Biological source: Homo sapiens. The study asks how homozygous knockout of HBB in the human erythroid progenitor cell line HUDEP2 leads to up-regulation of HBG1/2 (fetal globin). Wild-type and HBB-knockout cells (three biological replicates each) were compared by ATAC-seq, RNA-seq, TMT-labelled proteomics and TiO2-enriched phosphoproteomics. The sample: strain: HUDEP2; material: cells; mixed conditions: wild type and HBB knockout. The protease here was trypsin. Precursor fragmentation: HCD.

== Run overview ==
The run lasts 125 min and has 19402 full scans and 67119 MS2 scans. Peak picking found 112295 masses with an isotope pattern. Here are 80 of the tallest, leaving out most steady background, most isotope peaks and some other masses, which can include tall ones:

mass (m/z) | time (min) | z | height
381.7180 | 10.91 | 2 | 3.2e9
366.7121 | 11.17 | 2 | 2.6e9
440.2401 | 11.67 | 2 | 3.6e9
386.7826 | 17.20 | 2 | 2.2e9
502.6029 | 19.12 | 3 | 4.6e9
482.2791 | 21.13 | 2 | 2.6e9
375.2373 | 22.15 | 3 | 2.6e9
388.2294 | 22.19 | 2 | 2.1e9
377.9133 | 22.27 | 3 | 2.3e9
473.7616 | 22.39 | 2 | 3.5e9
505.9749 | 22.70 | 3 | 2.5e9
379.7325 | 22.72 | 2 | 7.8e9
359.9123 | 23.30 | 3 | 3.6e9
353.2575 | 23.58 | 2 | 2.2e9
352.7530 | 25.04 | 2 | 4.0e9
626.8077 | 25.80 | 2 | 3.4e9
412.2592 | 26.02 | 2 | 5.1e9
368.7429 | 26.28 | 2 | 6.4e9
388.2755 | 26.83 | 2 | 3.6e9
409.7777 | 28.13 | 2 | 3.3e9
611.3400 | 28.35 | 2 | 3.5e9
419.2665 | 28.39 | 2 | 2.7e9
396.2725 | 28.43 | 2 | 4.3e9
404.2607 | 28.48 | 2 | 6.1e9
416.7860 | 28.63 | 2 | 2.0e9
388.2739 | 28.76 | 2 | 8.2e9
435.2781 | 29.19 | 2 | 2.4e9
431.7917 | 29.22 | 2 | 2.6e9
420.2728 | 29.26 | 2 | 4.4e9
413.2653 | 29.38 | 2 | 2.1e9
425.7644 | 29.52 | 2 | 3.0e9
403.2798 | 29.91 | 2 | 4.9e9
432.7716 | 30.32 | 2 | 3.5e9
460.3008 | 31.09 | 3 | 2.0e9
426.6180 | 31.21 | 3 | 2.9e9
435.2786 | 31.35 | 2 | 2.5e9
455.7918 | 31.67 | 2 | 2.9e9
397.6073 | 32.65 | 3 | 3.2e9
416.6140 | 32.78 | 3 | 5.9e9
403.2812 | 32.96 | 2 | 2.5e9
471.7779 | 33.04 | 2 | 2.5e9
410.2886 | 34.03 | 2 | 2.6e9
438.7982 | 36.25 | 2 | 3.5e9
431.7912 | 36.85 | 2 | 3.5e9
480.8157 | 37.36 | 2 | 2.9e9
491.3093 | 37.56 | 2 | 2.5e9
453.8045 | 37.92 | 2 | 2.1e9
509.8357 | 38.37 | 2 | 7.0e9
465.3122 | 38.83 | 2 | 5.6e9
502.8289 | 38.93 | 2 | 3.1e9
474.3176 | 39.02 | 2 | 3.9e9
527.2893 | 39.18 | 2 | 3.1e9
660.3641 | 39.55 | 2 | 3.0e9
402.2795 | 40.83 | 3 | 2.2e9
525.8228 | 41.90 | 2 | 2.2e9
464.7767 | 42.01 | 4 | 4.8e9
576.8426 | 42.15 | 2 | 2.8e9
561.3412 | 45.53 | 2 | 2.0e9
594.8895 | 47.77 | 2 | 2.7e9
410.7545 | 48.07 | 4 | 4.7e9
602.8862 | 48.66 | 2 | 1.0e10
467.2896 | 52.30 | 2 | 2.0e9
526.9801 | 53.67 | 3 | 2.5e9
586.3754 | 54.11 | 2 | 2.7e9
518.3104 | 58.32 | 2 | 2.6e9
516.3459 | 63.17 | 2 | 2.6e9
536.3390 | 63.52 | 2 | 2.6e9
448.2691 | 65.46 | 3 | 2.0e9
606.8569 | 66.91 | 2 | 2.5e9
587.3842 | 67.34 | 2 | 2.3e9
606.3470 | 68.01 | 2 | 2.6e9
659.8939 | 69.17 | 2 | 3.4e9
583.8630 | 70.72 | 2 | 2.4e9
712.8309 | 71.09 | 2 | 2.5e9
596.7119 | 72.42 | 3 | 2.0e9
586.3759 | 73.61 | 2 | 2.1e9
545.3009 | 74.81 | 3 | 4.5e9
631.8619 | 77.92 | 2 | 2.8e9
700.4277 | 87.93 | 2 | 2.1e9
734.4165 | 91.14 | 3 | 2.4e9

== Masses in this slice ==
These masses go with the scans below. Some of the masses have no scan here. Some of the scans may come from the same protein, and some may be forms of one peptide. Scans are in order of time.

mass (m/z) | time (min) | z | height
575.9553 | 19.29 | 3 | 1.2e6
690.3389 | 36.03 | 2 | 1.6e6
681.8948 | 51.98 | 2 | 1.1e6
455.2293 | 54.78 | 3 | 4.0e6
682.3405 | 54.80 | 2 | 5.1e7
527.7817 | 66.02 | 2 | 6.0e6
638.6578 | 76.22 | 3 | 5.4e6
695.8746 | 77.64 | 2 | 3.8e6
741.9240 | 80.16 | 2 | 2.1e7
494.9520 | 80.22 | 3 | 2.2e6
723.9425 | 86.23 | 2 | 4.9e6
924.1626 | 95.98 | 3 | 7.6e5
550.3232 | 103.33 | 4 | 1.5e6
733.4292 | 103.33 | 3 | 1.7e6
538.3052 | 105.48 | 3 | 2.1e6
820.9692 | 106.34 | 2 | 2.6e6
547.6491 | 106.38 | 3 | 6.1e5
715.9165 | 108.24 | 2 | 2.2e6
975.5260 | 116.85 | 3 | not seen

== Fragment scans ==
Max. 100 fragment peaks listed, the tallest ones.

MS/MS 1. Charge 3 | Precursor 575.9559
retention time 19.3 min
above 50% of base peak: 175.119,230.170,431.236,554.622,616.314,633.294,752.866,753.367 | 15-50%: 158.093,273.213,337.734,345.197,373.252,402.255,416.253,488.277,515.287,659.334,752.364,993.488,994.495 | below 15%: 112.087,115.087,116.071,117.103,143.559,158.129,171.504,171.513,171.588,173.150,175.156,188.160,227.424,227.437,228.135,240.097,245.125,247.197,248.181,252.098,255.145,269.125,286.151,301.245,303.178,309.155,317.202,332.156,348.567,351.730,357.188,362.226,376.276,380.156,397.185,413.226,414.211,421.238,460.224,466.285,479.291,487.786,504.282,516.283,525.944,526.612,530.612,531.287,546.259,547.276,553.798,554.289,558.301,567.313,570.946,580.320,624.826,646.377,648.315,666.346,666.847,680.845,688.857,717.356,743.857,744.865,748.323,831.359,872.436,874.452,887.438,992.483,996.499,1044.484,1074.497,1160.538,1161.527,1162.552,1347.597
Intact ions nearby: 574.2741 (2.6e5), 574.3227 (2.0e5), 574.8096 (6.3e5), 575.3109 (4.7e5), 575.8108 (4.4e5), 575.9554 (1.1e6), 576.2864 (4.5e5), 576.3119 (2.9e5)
Peptide candidates:
1. (tmt)-DK(tmt)EM(ox)DSDQQR: 99%
From: CDK5 regulatory subunit-associated protein 2 (CDK5RAP2, Q96SN8)
Fragment ions: 112.087 imm R-NH3, 158.093 y1-NH3, 175.119 y1, 230.170 intact tag, 286.151 y2-NH3, 303.178 y2, 317.202 a1, 345.197 b1, 351.730 b2^2+, 413.226 y3-H2O, 414.211 y3-NH3, 416.253 b3^2+, 431.236 y3, 546.259 y4, 554.622 prec-CH4SO^3+, 633.294 y5, 648.315 b7^2+, 748.323 y6, 831.359 y7-CH4SO

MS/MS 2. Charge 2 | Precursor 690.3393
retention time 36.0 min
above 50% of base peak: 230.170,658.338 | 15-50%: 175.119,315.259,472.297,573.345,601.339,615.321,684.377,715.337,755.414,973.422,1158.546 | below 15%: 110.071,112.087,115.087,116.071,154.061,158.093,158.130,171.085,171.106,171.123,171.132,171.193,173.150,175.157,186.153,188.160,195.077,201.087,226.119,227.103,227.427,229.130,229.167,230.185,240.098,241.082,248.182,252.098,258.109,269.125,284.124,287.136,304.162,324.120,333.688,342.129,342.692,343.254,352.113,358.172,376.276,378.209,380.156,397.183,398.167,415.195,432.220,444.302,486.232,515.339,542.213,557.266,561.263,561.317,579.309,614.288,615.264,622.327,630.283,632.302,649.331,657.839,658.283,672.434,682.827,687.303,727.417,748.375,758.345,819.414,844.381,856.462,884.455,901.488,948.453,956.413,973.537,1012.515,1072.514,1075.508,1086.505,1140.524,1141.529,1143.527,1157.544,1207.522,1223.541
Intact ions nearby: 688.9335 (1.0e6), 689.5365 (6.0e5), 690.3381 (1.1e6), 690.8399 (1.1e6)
Peptide candidates:
1. (tmt)-IEEM(ox)AEQER: 99%
From: Nuclear pore complex protein Nup133 (NUP133, Q8WUM0)
Fragment ions: 112.087 imm R-NH3, 158.093 y1-NH3, 175.119 y1, 230.170 intact tag, 287.136 y2-NH3, 304.162 y2, 315.259 a1, 343.254 b1, 415.195 y3-NH3, 432.220 y3, 444.302 a2, 472.297 b2, 561.263 y4, 573.345 a3, 601.339 b3, 614.288 y5-H2O, 632.302 y5, 658.338 prec-CH4SO^2+, 684.377 b4-CH4SO, 715.337 y6-CH4SO, 748.375 b4, 755.414 b5-CH4SO, 819.414 b5, 844.381 y7-CH4SO, 884.455 b6-CH4SO, 948.453 b6, 973.422 y8-CH4SO, 1012.515 b7-CH4SO

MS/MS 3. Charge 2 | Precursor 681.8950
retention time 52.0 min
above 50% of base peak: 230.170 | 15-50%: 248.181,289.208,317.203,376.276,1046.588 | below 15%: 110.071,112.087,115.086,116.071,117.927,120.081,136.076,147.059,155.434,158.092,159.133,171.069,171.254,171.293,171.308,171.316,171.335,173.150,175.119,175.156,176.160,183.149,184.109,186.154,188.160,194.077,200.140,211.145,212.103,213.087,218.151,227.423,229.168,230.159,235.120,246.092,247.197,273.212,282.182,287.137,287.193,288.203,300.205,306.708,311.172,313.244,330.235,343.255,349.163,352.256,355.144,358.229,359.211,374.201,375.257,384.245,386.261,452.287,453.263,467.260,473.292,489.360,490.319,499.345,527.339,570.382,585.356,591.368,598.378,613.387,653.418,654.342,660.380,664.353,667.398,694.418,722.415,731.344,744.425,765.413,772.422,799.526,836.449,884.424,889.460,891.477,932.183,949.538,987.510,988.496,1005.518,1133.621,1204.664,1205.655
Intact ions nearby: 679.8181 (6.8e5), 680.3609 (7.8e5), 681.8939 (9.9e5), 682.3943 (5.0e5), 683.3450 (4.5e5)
Peptide candidates:
1. [+229.1629]-SPLAC[+71.0371]TNK[+229.1629]: 90%
From: DNA polymerase eta (POLH, Q9Y253)
Fragment ions: 230.170 intact tag, 282.182 internal PLA, 289.208 a1, 317.203 b1, 374.201 y4-H2O^2+, 376.276 y1, 386.261 a2, 473.292 y2-NH3, 490.319 y2, 499.345 a3, 527.339 b3, 570.382 a4, 591.368 y3, 598.378 b4, 744.425 a5, 765.413 y4, 772.422 b5, 836.449 y5, 949.538 y6, 987.510 b7, 1046.588 y7

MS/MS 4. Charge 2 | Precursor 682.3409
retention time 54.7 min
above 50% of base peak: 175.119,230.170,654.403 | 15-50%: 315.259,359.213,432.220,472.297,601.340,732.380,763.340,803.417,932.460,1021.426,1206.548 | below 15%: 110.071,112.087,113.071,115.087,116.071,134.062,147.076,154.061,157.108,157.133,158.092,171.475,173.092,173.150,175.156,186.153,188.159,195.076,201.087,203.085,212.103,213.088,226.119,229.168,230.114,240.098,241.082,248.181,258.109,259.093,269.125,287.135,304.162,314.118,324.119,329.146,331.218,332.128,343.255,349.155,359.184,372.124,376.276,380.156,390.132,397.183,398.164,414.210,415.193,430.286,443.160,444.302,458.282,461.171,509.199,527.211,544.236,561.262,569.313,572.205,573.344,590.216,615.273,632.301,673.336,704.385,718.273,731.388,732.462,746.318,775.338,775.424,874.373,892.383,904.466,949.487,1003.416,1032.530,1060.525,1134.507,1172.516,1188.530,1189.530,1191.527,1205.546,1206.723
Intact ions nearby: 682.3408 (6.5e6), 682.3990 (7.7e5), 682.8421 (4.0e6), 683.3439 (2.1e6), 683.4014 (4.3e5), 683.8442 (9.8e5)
Compared with scan 2, this peptide measures about 16.00 Da lighter. Recurring here: scan 2's b1, b2, b3, y1, y2, y3, y4 and y5. Shifted by that mass: that scan's b4 to 732.380, b5 to 803.417, b6 to 932.460.
Peptide candidates:
1. (tmt)-IEEMAEQER: 99%
From: Nuclear pore complex protein Nup133 (NUP133, Q8WUM0)
Fragment ions: 112.087 imm R-NH3, 157.108 y1-H2O, 158.092 y1-NH3, 173.092 internal AE-CO, 175.119 y1, 201.087 internal AE, 203.085 internal MA, 230.114 internal EQ-CO, 230.170 intact tag, 240.098 internal EQ-H2O, 241.082 internal EE-H2O, 258.109 internal EQ, 259.093 internal EE, 287.135 y2-NH3, 304.162 y2, 314.118 internal EMA-H2O, 315.259 a1, 329.146 internal AEQ, 332.128 internal EMA, 343.255 b1, 372.124 internal EEM-H2O, 390.132 internal EEM, 414.210 y3-H2O, 415.193 y3-NH3, 432.220 y3, 444.302 a2, 461.171 internal EEMA, 472.297 b2, 544.236 y4-NH3, 561.262 y4, 573.344 a3, 601.340 b3, 615.273 y5-NH3, 632.301 y5, 673.336 prec-H2O^2+, 704.385 a4, 732.380 b4, 746.318 y6-NH3, 763.340 y6, 775.424 a5, 803.417 b5, 874.373 y7-H2O, 892.383 y7, 904.466 a6, 932.460 b6, 1003.416 y8-H2O, 1021.426 y8, 1032.530 a7, 1060.525 b7

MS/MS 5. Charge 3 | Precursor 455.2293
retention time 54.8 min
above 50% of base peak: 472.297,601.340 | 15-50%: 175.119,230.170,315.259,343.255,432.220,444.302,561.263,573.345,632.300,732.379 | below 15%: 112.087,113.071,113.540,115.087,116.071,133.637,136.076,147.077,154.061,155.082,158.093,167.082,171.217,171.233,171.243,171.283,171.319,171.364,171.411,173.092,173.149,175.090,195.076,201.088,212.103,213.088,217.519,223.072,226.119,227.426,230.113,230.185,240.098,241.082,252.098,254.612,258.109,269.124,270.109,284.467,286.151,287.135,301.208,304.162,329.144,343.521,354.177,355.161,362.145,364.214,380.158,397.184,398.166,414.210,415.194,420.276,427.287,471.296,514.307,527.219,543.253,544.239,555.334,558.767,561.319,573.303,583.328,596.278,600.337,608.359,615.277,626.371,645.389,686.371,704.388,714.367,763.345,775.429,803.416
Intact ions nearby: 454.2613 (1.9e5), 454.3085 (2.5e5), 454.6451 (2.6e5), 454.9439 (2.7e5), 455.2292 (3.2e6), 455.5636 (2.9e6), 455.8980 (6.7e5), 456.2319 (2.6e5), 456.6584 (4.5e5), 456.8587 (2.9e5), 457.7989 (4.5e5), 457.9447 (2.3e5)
The same neutral mass as scan 4, at another charge and at about the same time. Recurring here: that scan's b4, b5, y1, y2, y3, y4, y5 and y6.
Peptide candidates:
1. (tmt)-IEEMAEQER: 99%
From: Nuclear pore complex protein Nup133 (NUP133, Q8WUM0)
Fragment ions: 112.087 imm R-NH3, 158.093 y1-NH3, 173.092 internal AE-CO, 175.119 y1, 201.088 internal AE, 230.113 internal EQ-CO, 230.170 intact tag, 240.098 internal EQ-H2O, 258.109 internal EQ, 286.151 y2-H2O, 287.135 y2-NH3, 304.162 y2, 315.259 a1, 329.144 internal AEQ, 343.255 b1, 414.210 y3-H2O, 415.194 y3-NH3, 432.220 y3, 444.302 a2, 472.297 b2, 543.253 y4-H2O, 544.239 y4-NH3, 561.263 y4, 573.345 a3, 583.328 b3-H2O, 601.340 b3, 615.277 y5-NH3, 632.300 y5, 704.388 a4, 714.367 b4-H2O, 732.379 b4, 763.345 y6, 803.416 b5

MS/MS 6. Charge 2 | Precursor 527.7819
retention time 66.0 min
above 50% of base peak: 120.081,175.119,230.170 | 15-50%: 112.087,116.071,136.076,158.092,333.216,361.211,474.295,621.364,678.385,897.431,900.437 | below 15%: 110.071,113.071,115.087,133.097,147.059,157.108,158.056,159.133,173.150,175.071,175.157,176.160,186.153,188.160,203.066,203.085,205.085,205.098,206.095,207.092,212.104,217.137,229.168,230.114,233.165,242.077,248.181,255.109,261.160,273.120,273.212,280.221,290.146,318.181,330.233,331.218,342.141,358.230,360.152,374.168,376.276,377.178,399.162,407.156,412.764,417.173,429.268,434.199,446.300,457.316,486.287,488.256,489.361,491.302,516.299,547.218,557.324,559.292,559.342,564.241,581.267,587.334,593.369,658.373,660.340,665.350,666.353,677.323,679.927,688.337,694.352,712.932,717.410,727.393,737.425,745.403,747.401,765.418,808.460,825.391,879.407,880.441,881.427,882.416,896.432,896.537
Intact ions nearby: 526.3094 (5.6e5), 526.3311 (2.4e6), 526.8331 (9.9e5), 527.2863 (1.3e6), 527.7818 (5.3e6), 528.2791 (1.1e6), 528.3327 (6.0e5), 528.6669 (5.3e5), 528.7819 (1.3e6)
Peptide candidates:
1. (tmt)-MLFGSDR: 99%
From: Glutathione S-transferase kappa 1 (GSTK1, Q9Y2Q3)
Fragment ions: 112.087 imm R-NH3, 120.081 imm F, 157.108 y1-H2O, 158.092 y1-NH3, 175.071 internal SD-CO, 175.119 y1, 203.066 internal SD, 205.098 internal FG, 230.170 intact tag, 233.165 internal LF-CO, 261.160 internal LF, 273.120 y2-NH3, 290.146 y2, 318.181 internal LFG, 333.216 a1, 360.152 y3-NH3, 361.211 b1, 377.178 y3, 407.156 internal FGSD, 417.173 y4-NH3, 434.199 y4, 446.300 a2, 474.295 b2, 564.241 y5-NH3, 581.267 y5, 593.369 a3, 621.364 b3, 677.323 y6-NH3, 678.385 b4, 694.352 y6, 737.425 a5, 747.401 b5-H2O, 765.418 b5, 880.441 b6

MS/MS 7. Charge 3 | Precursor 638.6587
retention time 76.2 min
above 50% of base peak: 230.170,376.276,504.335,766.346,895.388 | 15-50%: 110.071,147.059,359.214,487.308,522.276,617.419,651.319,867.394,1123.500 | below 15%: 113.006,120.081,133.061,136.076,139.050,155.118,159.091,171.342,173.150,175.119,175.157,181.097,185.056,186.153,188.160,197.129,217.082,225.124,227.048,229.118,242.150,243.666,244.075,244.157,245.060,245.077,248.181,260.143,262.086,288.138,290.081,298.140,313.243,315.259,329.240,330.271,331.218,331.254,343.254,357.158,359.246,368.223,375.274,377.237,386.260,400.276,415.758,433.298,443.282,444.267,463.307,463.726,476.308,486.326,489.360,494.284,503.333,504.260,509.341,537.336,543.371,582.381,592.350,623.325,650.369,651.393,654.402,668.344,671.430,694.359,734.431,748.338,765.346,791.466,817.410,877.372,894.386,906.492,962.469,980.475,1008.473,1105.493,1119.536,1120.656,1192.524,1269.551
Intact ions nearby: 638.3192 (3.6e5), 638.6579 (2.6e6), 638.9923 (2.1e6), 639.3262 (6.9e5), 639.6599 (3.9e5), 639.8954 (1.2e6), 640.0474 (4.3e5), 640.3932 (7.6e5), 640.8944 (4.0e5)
Peptide candidates:
1. [+229.1629]-EYEDEIDC[+71.0371]LQK[+229.1629]: 90%
From: ORC ubiquitin ligase 1 (OBI1, Q5W0B1)
Fragment ions: 136.076 imm Y, 217.082 internal ED-CO, 229.118 internal ID, 230.170 intact tag, 242.150 internal LQ, 244.157 y2-NH3^2+, 245.077 internal ED, 260.143 internal C[+71.0371]L-CO, 262.086 internal DC[+71.0371]-CO, 288.138 internal C[+71.0371]L, 290.081 internal DC[+71.0371], 331.218 a1, 359.214 b1, 359.246 y1-NH3, 376.276 y1, 486.326 y2-H2O, 487.308 y2-NH3, 494.284 a2, 504.335 y2, 522.276 b2, 617.419 y3, 623.325 a3, 651.319 b3, 748.338 b4-H2O, 766.346 b4, 791.466 y4, 867.394 a5, 877.372 b5-H2O, 895.388 b5, 906.492 y5, 980.475 a6, 1008.473 b6, 1105.493 b7-H2O, 1123.500 b7

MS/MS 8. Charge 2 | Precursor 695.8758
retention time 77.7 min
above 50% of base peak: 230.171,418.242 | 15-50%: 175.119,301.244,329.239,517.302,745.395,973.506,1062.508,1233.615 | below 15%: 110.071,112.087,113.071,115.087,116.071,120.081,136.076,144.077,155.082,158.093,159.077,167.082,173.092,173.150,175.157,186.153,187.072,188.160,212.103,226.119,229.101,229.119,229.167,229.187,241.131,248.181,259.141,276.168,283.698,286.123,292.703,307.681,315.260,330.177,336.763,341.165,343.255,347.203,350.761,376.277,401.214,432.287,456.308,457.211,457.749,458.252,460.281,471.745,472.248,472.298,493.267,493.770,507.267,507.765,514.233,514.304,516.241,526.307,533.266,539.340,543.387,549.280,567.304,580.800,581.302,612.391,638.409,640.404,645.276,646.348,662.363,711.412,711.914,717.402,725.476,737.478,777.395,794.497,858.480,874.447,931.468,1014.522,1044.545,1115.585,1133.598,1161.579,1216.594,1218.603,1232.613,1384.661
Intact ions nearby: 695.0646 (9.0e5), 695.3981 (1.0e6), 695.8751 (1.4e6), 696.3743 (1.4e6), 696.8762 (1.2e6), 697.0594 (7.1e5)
Peptide candidates:
1. (tmt)-VMGPMLDAATR: 99%
From: DNA-directed RNA polymerase III subunit RPC2 (POLR3B, Q9NW08)
Fragment ions: 112.087 imm R-NH3, 155.082 internal GP, 158.093 y1-NH3, 159.077 internal DA-CO, 173.092 internal AT, 175.119 y1, 187.072 internal DA, 229.101 internal PM, 229.119 internal LD, 230.171 intact tag, 259.141 y2-NH3, 276.168 y2, 286.123 internal MGP, 301.244 a1, 329.239 b1, 330.177 y3-NH3, 347.203 y3, 401.214 y4-NH3, 418.242 y4, 432.287 a2, 457.211 internal PMLD, 460.281 b2, 516.241 y5-NH3, 517.302 b3, 533.266 y5, 646.348 y6, 717.402 a5, 745.395 b5, 777.395 y7, 858.480 b6, 874.447 y8, 931.468 y9, 973.506 b7, 1044.545 b8, 1062.508 y10, 1115.585 b9

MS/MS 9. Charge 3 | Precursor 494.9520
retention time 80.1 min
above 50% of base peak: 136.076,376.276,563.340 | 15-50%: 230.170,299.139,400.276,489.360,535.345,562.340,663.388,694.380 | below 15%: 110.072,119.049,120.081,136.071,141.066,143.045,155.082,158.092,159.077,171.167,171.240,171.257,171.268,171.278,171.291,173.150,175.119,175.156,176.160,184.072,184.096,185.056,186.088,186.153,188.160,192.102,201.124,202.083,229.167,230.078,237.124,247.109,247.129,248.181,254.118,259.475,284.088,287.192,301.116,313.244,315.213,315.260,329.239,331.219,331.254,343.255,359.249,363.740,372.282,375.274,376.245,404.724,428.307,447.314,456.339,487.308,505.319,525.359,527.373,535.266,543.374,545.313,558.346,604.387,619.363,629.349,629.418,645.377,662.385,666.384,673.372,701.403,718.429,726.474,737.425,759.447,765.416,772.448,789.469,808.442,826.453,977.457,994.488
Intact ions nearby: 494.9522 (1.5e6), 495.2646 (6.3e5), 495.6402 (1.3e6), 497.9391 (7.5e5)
Peptide candidates:
1. (tmt)-GLYMANDLK(tmt): 99%
From: Glutathione S-transferase kappa 1 (GSTK1, Q9Y2Q3)
Fragment ions: 136.076 imm Y, 158.092 internal AN-CO, 186.088 internal AN, 202.083 internal ND-CO, 230.078 internal ND, 230.170 intact tag, 287.192 b1, 301.116 internal AND, 359.249 y1-NH3, 372.282 a2, 376.276 y1, 400.276 b2, 489.360 y2, 535.345 a3, 563.340 b3, 604.387 y3, 666.384 a4, 694.380 b4, 701.403 y4-NH3, 718.429 y4, 737.425 a5, 765.416 b5, 772.448 y5-NH3, 789.469 y5, 977.457 b7-NH3, 994.488 b7

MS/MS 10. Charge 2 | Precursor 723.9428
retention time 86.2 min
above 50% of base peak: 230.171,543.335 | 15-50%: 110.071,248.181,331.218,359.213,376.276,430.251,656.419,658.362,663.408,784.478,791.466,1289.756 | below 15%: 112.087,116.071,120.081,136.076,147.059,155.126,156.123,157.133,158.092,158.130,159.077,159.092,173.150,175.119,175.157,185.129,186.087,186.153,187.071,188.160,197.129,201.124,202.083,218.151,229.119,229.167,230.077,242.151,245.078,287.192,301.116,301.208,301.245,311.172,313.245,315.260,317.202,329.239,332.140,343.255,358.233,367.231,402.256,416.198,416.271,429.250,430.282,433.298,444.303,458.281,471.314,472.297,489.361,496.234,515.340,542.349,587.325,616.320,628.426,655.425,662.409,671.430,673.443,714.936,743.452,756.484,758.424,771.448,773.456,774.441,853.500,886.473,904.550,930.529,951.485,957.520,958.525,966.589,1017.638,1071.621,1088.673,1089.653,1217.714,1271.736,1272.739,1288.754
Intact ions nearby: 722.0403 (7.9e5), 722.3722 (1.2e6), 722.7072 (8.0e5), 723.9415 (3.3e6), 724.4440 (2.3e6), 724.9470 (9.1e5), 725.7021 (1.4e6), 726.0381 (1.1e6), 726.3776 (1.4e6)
Peptide candidates:
1. [+229.1629]-EALIQC[+71.0371]LK[+229.1629]: 90%
From: CDK5 regulatory subunit-associated protein 2 (CDK5RAP2, Q96SN8)
Fragment ions: 157.133 internal AL-CO, 185.129 internal AL, 230.171 intact tag, 242.151 internal IQ, 331.218 a1, 359.213 b1, 376.276 y1, 402.256 a2, 416.198 internal IQC[+71.0371], 430.251 b2, 489.361 y2, 515.340 a3, 543.335 b3, 628.426 a4, 656.419 b4, 663.408 y3, 714.936 prec-H2O^2+, 756.484 a5, 773.456 y4-H2O, 774.441 y4-NH3, 784.478 b5, 791.466 y4, 904.550 y5, 930.529 a6, 958.525 b6, 1017.638 y6, 1088.673 y7

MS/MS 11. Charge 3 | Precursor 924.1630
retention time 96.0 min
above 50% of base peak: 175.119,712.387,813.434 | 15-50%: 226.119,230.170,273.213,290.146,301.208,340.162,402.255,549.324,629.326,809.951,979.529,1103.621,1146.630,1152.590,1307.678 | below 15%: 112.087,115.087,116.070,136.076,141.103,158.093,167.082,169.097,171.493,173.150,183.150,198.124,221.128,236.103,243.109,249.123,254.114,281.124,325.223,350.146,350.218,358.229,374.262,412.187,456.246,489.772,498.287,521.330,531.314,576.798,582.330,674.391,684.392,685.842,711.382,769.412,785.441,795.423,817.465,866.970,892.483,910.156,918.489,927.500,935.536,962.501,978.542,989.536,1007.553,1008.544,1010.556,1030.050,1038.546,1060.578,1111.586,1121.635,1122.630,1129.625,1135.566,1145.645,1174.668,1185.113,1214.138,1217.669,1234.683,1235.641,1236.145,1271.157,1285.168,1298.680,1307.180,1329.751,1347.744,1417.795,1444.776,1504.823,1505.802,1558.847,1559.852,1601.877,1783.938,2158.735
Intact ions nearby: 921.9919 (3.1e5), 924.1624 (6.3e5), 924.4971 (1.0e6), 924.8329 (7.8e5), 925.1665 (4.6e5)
Peptide candidates:
1. (tmt)-ATFYTPQNPSSLAPAPLRPLEDR: 99%
From: G-protein-signaling modulator 3 (GPSM3, Q9Y4H4)
Fragment ions: 112.087 imm R-NH3, 136.076 imm Y, 141.103 internal AP-CO, 158.093 y1-NH3, 169.097 internal AP, 175.119 y1, 198.124 internal PQ-CO, 221.128 internal TF-CO, 226.119 internal PQ, 230.170 intact tag, 243.109 internal QN, 249.123 internal TF, 273.213 a1, 290.146 y2, 301.208 b1, 340.162 internal PQN, 374.262 a2, 402.255 b2, 412.187 internal TFY, 456.246 internal PSSLA, 489.772 y8-NH3^2+, 498.287 y8^2+, 521.330 a3, 531.314 b3-H2O, 549.324 b3, 582.330 y10^2+, 629.326 y5, 674.391 y12^2+, 684.392 a4, 712.387 b4, 785.441 a5, 795.423 b5-H2O, 809.951 y15^2+, 813.434 b5, 866.970 y16^2+, 892.483 b6-H2O, 918.489 prec-NH3^3+, 978.542 y8-NH3, 979.529 y18^2+, 1010.556 a7, 1030.050 y19^2+, 1038.546 b7, 1111.586 y20^2+, 1135.566 b8-NH3, 1145.645 y10-H2O, 1146.630 y10-NH3, 1152.590 b8, 1185.113 y21^2+, 1217.669 y11-NH3, 1234.683 y11, 1235.641 y22^2+, 1236.145 y22^2+ isotope, 1298.680 b22^2+, 1504.823 y14-NH3, 1601.877 y15-NH3

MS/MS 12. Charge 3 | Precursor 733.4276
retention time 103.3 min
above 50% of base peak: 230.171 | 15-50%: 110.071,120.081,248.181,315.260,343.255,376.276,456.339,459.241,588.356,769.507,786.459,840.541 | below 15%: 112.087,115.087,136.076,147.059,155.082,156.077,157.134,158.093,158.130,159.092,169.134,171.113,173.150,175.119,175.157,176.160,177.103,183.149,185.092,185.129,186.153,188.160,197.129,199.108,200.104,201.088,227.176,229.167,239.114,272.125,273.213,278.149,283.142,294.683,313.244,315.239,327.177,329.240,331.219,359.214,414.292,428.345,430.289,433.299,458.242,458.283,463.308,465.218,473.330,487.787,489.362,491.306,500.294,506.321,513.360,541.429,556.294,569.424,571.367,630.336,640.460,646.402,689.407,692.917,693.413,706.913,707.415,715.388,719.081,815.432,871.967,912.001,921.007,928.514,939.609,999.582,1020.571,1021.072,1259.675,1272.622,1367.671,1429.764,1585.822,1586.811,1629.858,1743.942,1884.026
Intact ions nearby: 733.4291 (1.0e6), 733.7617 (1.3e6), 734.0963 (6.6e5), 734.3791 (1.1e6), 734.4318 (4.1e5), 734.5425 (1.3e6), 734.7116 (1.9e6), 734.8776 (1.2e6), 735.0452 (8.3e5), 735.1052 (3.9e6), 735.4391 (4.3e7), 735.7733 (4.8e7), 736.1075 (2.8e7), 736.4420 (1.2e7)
Peptide candidates:
1. (tmt)-LILAEAVMEGRPTPDK(tmt): 99%
From: CDK5 regulatory subunit-associated protein 2 (CDK5RAP2, Q96SN8)
Fragment ions: 112.087 imm R-NH3, 157.134 internal LA-CO, 171.113 internal AV, 185.129 internal LA, 199.108 internal PT, 201.088 internal AE, 227.176 internal IL, 230.171 intact tag, 272.125 internal AEA, 294.683 y3^2+, 315.260 a1, 343.255 b1, 376.276 y1, 428.345 a2, 456.339 b2, 491.306 y2, 500.294 y7^2+, 541.429 a3, 569.424 b3, 588.356 y3, 630.336 y9^2+, 640.460 b4, 689.407 y4, 706.913 b11^2+, 707.415 b11^2+ isotope, 715.388 y11^2+, 769.507 b5, 786.459 y5, 815.432 y13^2+, 840.541 b6, 871.967 y14^2+, 912.001 b15^2+, 928.514 y15^2+, 939.609 b7, 999.582 y7, 1259.675 y9, 1429.764 y11, 1629.858 y13

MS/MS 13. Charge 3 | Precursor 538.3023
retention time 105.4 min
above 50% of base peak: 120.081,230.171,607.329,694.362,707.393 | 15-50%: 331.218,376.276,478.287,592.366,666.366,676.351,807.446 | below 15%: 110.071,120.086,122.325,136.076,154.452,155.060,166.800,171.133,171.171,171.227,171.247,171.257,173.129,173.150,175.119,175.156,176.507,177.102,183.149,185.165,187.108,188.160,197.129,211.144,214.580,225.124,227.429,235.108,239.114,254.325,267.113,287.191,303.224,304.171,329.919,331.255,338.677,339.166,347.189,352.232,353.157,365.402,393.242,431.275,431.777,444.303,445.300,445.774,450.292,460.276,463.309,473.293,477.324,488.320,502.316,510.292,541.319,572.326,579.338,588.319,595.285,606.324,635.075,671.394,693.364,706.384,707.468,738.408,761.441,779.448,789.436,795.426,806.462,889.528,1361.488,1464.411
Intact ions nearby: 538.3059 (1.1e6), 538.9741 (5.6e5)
Peptide candidates:
1. (tmt)-TFESLVDFS(-h2o)K(tmt): 85%
From: Hydroxyacyl-coenzyme A dehydrogenase, mitochondrial (HADH, Q16836)
Fragment ions: 120.081 imm F, 230.171 intact tag, 303.224 a1, 331.218 b1, 376.276 y1, 445.300 y2, 450.292 a2, 460.276 y6^2+, 478.287 b2, 579.338 a3, 592.366 y3, 607.329 b3, 666.366 a4, 676.351 b4-H2O, 694.362 b4, 707.393 y4, 779.448 a5, 789.436 b5-H2O, 806.462 y5, 807.446 b5

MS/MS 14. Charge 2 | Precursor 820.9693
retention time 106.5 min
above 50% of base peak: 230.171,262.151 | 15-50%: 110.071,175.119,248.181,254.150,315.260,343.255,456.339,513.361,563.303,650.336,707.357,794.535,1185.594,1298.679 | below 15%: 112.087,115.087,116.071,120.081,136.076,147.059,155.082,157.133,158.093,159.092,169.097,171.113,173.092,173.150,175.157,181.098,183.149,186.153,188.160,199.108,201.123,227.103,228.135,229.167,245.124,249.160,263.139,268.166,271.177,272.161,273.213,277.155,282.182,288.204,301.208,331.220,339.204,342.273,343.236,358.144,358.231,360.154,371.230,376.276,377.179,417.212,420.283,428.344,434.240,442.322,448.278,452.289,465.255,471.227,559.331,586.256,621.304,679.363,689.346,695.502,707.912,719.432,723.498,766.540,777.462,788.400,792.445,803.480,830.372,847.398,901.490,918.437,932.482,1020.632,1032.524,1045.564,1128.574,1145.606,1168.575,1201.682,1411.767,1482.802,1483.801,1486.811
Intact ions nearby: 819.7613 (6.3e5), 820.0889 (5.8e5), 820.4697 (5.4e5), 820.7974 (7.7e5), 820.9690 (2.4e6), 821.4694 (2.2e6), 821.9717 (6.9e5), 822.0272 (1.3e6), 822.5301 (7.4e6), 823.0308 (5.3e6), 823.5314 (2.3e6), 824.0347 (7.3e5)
Peptide candidates:
1. (tmt)-ILGPLAPEMIDSR: 99%
From: CDK5 regulatory subunit-associated protein 2 (CDK5RAP2, Q96SN8)
Fragment ions: 112.087 imm R-NH3, 158.093 y1-NH3, 175.119 y1, 230.171 intact tag, 245.124 y2-NH3, 262.151 y2, 268.166 internal LGP, 282.182 internal PLA, 315.260 a1, 339.204 internal GPLA, 343.255 b1, 358.144 internal PEM, 360.154 y3-NH3, 377.179 y3, 428.344 a2, 456.339 b2, 471.227 internal PEMI, 513.361 b3, 586.256 internal PEMID, 621.304 y5, 695.502 a5, 723.498 b5, 766.540 a6, 794.535 b6, 830.372 y7-NH3, 847.398 y7, 918.437 y8, 1020.632 b8, 1128.574 y10, 1168.575 y11-NH3, 1185.594 y11, 1298.679 y12

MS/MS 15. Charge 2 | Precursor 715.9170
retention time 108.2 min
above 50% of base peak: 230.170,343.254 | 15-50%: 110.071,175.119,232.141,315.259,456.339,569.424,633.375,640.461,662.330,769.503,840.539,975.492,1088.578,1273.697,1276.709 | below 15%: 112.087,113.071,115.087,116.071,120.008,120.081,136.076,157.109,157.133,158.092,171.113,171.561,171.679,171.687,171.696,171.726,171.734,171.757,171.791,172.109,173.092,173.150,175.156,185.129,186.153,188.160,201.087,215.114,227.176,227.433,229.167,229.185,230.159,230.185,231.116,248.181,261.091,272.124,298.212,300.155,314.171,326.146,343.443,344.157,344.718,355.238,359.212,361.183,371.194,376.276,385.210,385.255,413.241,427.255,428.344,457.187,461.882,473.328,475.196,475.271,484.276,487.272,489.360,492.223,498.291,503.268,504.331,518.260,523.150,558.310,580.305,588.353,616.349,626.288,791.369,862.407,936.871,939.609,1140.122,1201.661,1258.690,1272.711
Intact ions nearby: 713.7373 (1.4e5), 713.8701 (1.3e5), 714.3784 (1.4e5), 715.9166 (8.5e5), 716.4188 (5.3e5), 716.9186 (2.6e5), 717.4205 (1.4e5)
Compared with scan 12, the neutral mass is about 767.44 Da lighter. The peaks in common include that scan's b1, b2, b3, b4, b5, b6 and b7. Shifted by that mass: that scan's y7 to 232.141 (y2 here), y9 to 492.223 (y4 here), y11 to 662.330 (y6 here), y13 to 862.407 (y8 here).
Peptide candidates:
1. (tmt)-LILAEAVMEGR: 99%
From: CDK5 regulatory subunit-associated protein 2 (CDK5RAP2, Q96SN8)
Fragment ions: 112.087 imm R-NH3, 157.109 y1-H2O, 157.133 internal LA-CO, 158.092 y1-NH3, 171.113 internal AV, 173.092 internal AE-CO, 175.119 y1, 185.129 internal LA, 201.087 internal AE, 215.114 y2-NH3, 227.176 internal IL, 230.170 intact tag, 231.116 internal VM, 232.141 y2, 261.091 internal ME, 272.124 internal AEA, 298.212 internal ILA, 300.155 internal EAV, 314.171 internal LAE, 315.259 a1, 343.254 b1, 344.157 y3-NH3, 361.183 y3, 371.194 internal AEAV, 385.210 internal LAEA, 427.255 internal ILAE, 428.344 a2, 456.339 b2, 475.196 y4-NH3, 492.223 y4, 569.424 b3, 640.461 b4, 662.330 y6, 769.503 b5, 791.369 y7, 840.539 b6, 862.407 y8, 939.609 b7, 975.492 y9, 1088.578 y10

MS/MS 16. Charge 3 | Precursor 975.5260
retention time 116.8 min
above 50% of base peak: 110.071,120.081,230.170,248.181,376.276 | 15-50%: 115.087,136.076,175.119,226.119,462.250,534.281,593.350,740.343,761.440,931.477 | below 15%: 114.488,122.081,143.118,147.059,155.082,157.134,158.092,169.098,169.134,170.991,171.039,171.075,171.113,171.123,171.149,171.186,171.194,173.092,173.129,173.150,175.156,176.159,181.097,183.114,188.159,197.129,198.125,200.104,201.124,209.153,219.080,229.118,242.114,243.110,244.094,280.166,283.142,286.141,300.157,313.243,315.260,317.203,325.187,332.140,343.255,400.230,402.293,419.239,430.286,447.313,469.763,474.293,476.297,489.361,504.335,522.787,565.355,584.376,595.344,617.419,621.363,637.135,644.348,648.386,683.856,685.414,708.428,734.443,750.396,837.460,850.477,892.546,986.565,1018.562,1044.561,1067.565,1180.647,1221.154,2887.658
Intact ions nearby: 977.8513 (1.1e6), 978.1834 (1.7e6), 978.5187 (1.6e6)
Peptide candidates:
1. (tmt)-IHDLETELEGYQNFIFQLQK(tmt) selected as M+1: 95%
From: CDK5 regulatory subunit-associated protein 2 (CDK5RAP2, Q96SN8)
Fragment ions: 110.071 imm H, 120.081 imm F, 136.076 imm Y, 230.170 intact tag, 300.157 internal LEG, 315.260 a1, 343.255 b1, 376.276 y1, 419.239 b5^2+, 469.763 b6^2+, 504.335 y2, 534.281 b7^2+, 595.344 b3, 617.419 y3, 683.856 b10^2+, 708.428 b4, 837.460 b5, 892.546 y5, 1067.565 b7, 1180.647 b8

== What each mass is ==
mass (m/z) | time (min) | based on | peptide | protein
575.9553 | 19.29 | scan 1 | (tmt)-DK(tmt)EM(ox)DSDQQR | CDK5RAP2
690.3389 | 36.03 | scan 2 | (tmt)-IEEM(ox)AEQER | NUP133
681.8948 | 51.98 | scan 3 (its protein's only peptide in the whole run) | [+229.1629]-SPLAC[+71.0371]TNK[+229.1629] | POLH (rests on one peptide)
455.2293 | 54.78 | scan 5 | (tmt)-IEEMAEQER | NUP133
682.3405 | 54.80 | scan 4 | (tmt)-IEEMAEQER | NUP133
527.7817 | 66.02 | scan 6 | (tmt)-MLFGSDR | GSTK1
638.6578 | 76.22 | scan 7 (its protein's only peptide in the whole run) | [+229.1629]-EYEDEIDC[+71.0371]LQK[+229.1629] | OBI1 (rests on one peptide)
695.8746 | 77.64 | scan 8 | (tmt)-VMGPMLDAATR | POLR3B
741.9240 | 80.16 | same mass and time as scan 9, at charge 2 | (tmt)-GLYMANDLK(tmt) | GSTK1
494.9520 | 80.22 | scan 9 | (tmt)-GLYMANDLK(tmt) | GSTK1
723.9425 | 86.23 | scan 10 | [+229.1629]-EALIQC[+71.0371]LK[+229.1629] | CDK5RAP2
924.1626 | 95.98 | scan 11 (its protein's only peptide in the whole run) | (tmt)-ATFYTPQNPSSLAPAPLRPLEDR | GPSM3 (rests on one peptide)
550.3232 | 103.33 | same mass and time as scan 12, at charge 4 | (tmt)-LILAEAVMEGRPTPDK(tmt) | CDK5RAP2
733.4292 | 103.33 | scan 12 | (tmt)-LILAEAVMEGRPTPDK(tmt) | CDK5RAP2
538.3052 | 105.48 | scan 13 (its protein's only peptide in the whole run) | (tmt)-TFESLVDFS(-h2o)K(tmt) | HADH (rests on one peptide)
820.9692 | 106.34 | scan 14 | (tmt)-ILGPLAPEMIDSR | CDK5RAP2
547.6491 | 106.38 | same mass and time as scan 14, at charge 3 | (tmt)-ILGPLAPEMIDSR | CDK5RAP2
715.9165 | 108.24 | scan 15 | (tmt)-LILAEAVMEGR | CDK5RAP2
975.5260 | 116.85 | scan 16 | (tmt)-IHDLETELEGYQNFIFQLQK(tmt) selected as M+1 | CDK5RAP2

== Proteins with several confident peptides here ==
- Scans 1, 10, 12, 14, 15 and 16: 6 peptides of CDK5 regulatory subunit-associated protein 2 (CDK5RAP2, Q96SN8). These scans cover residues 234-241, 989-1004, 1036-1045, 1116-1135 and 1185-1197 of its 1893 residues.
- Scans 6 and 9: 2 peptides of Glutathione S-transferase kappa 1 (GSTK1, Q9Y2Q3). These scans cover residues 63-71 and 196-202 of its 226 residues.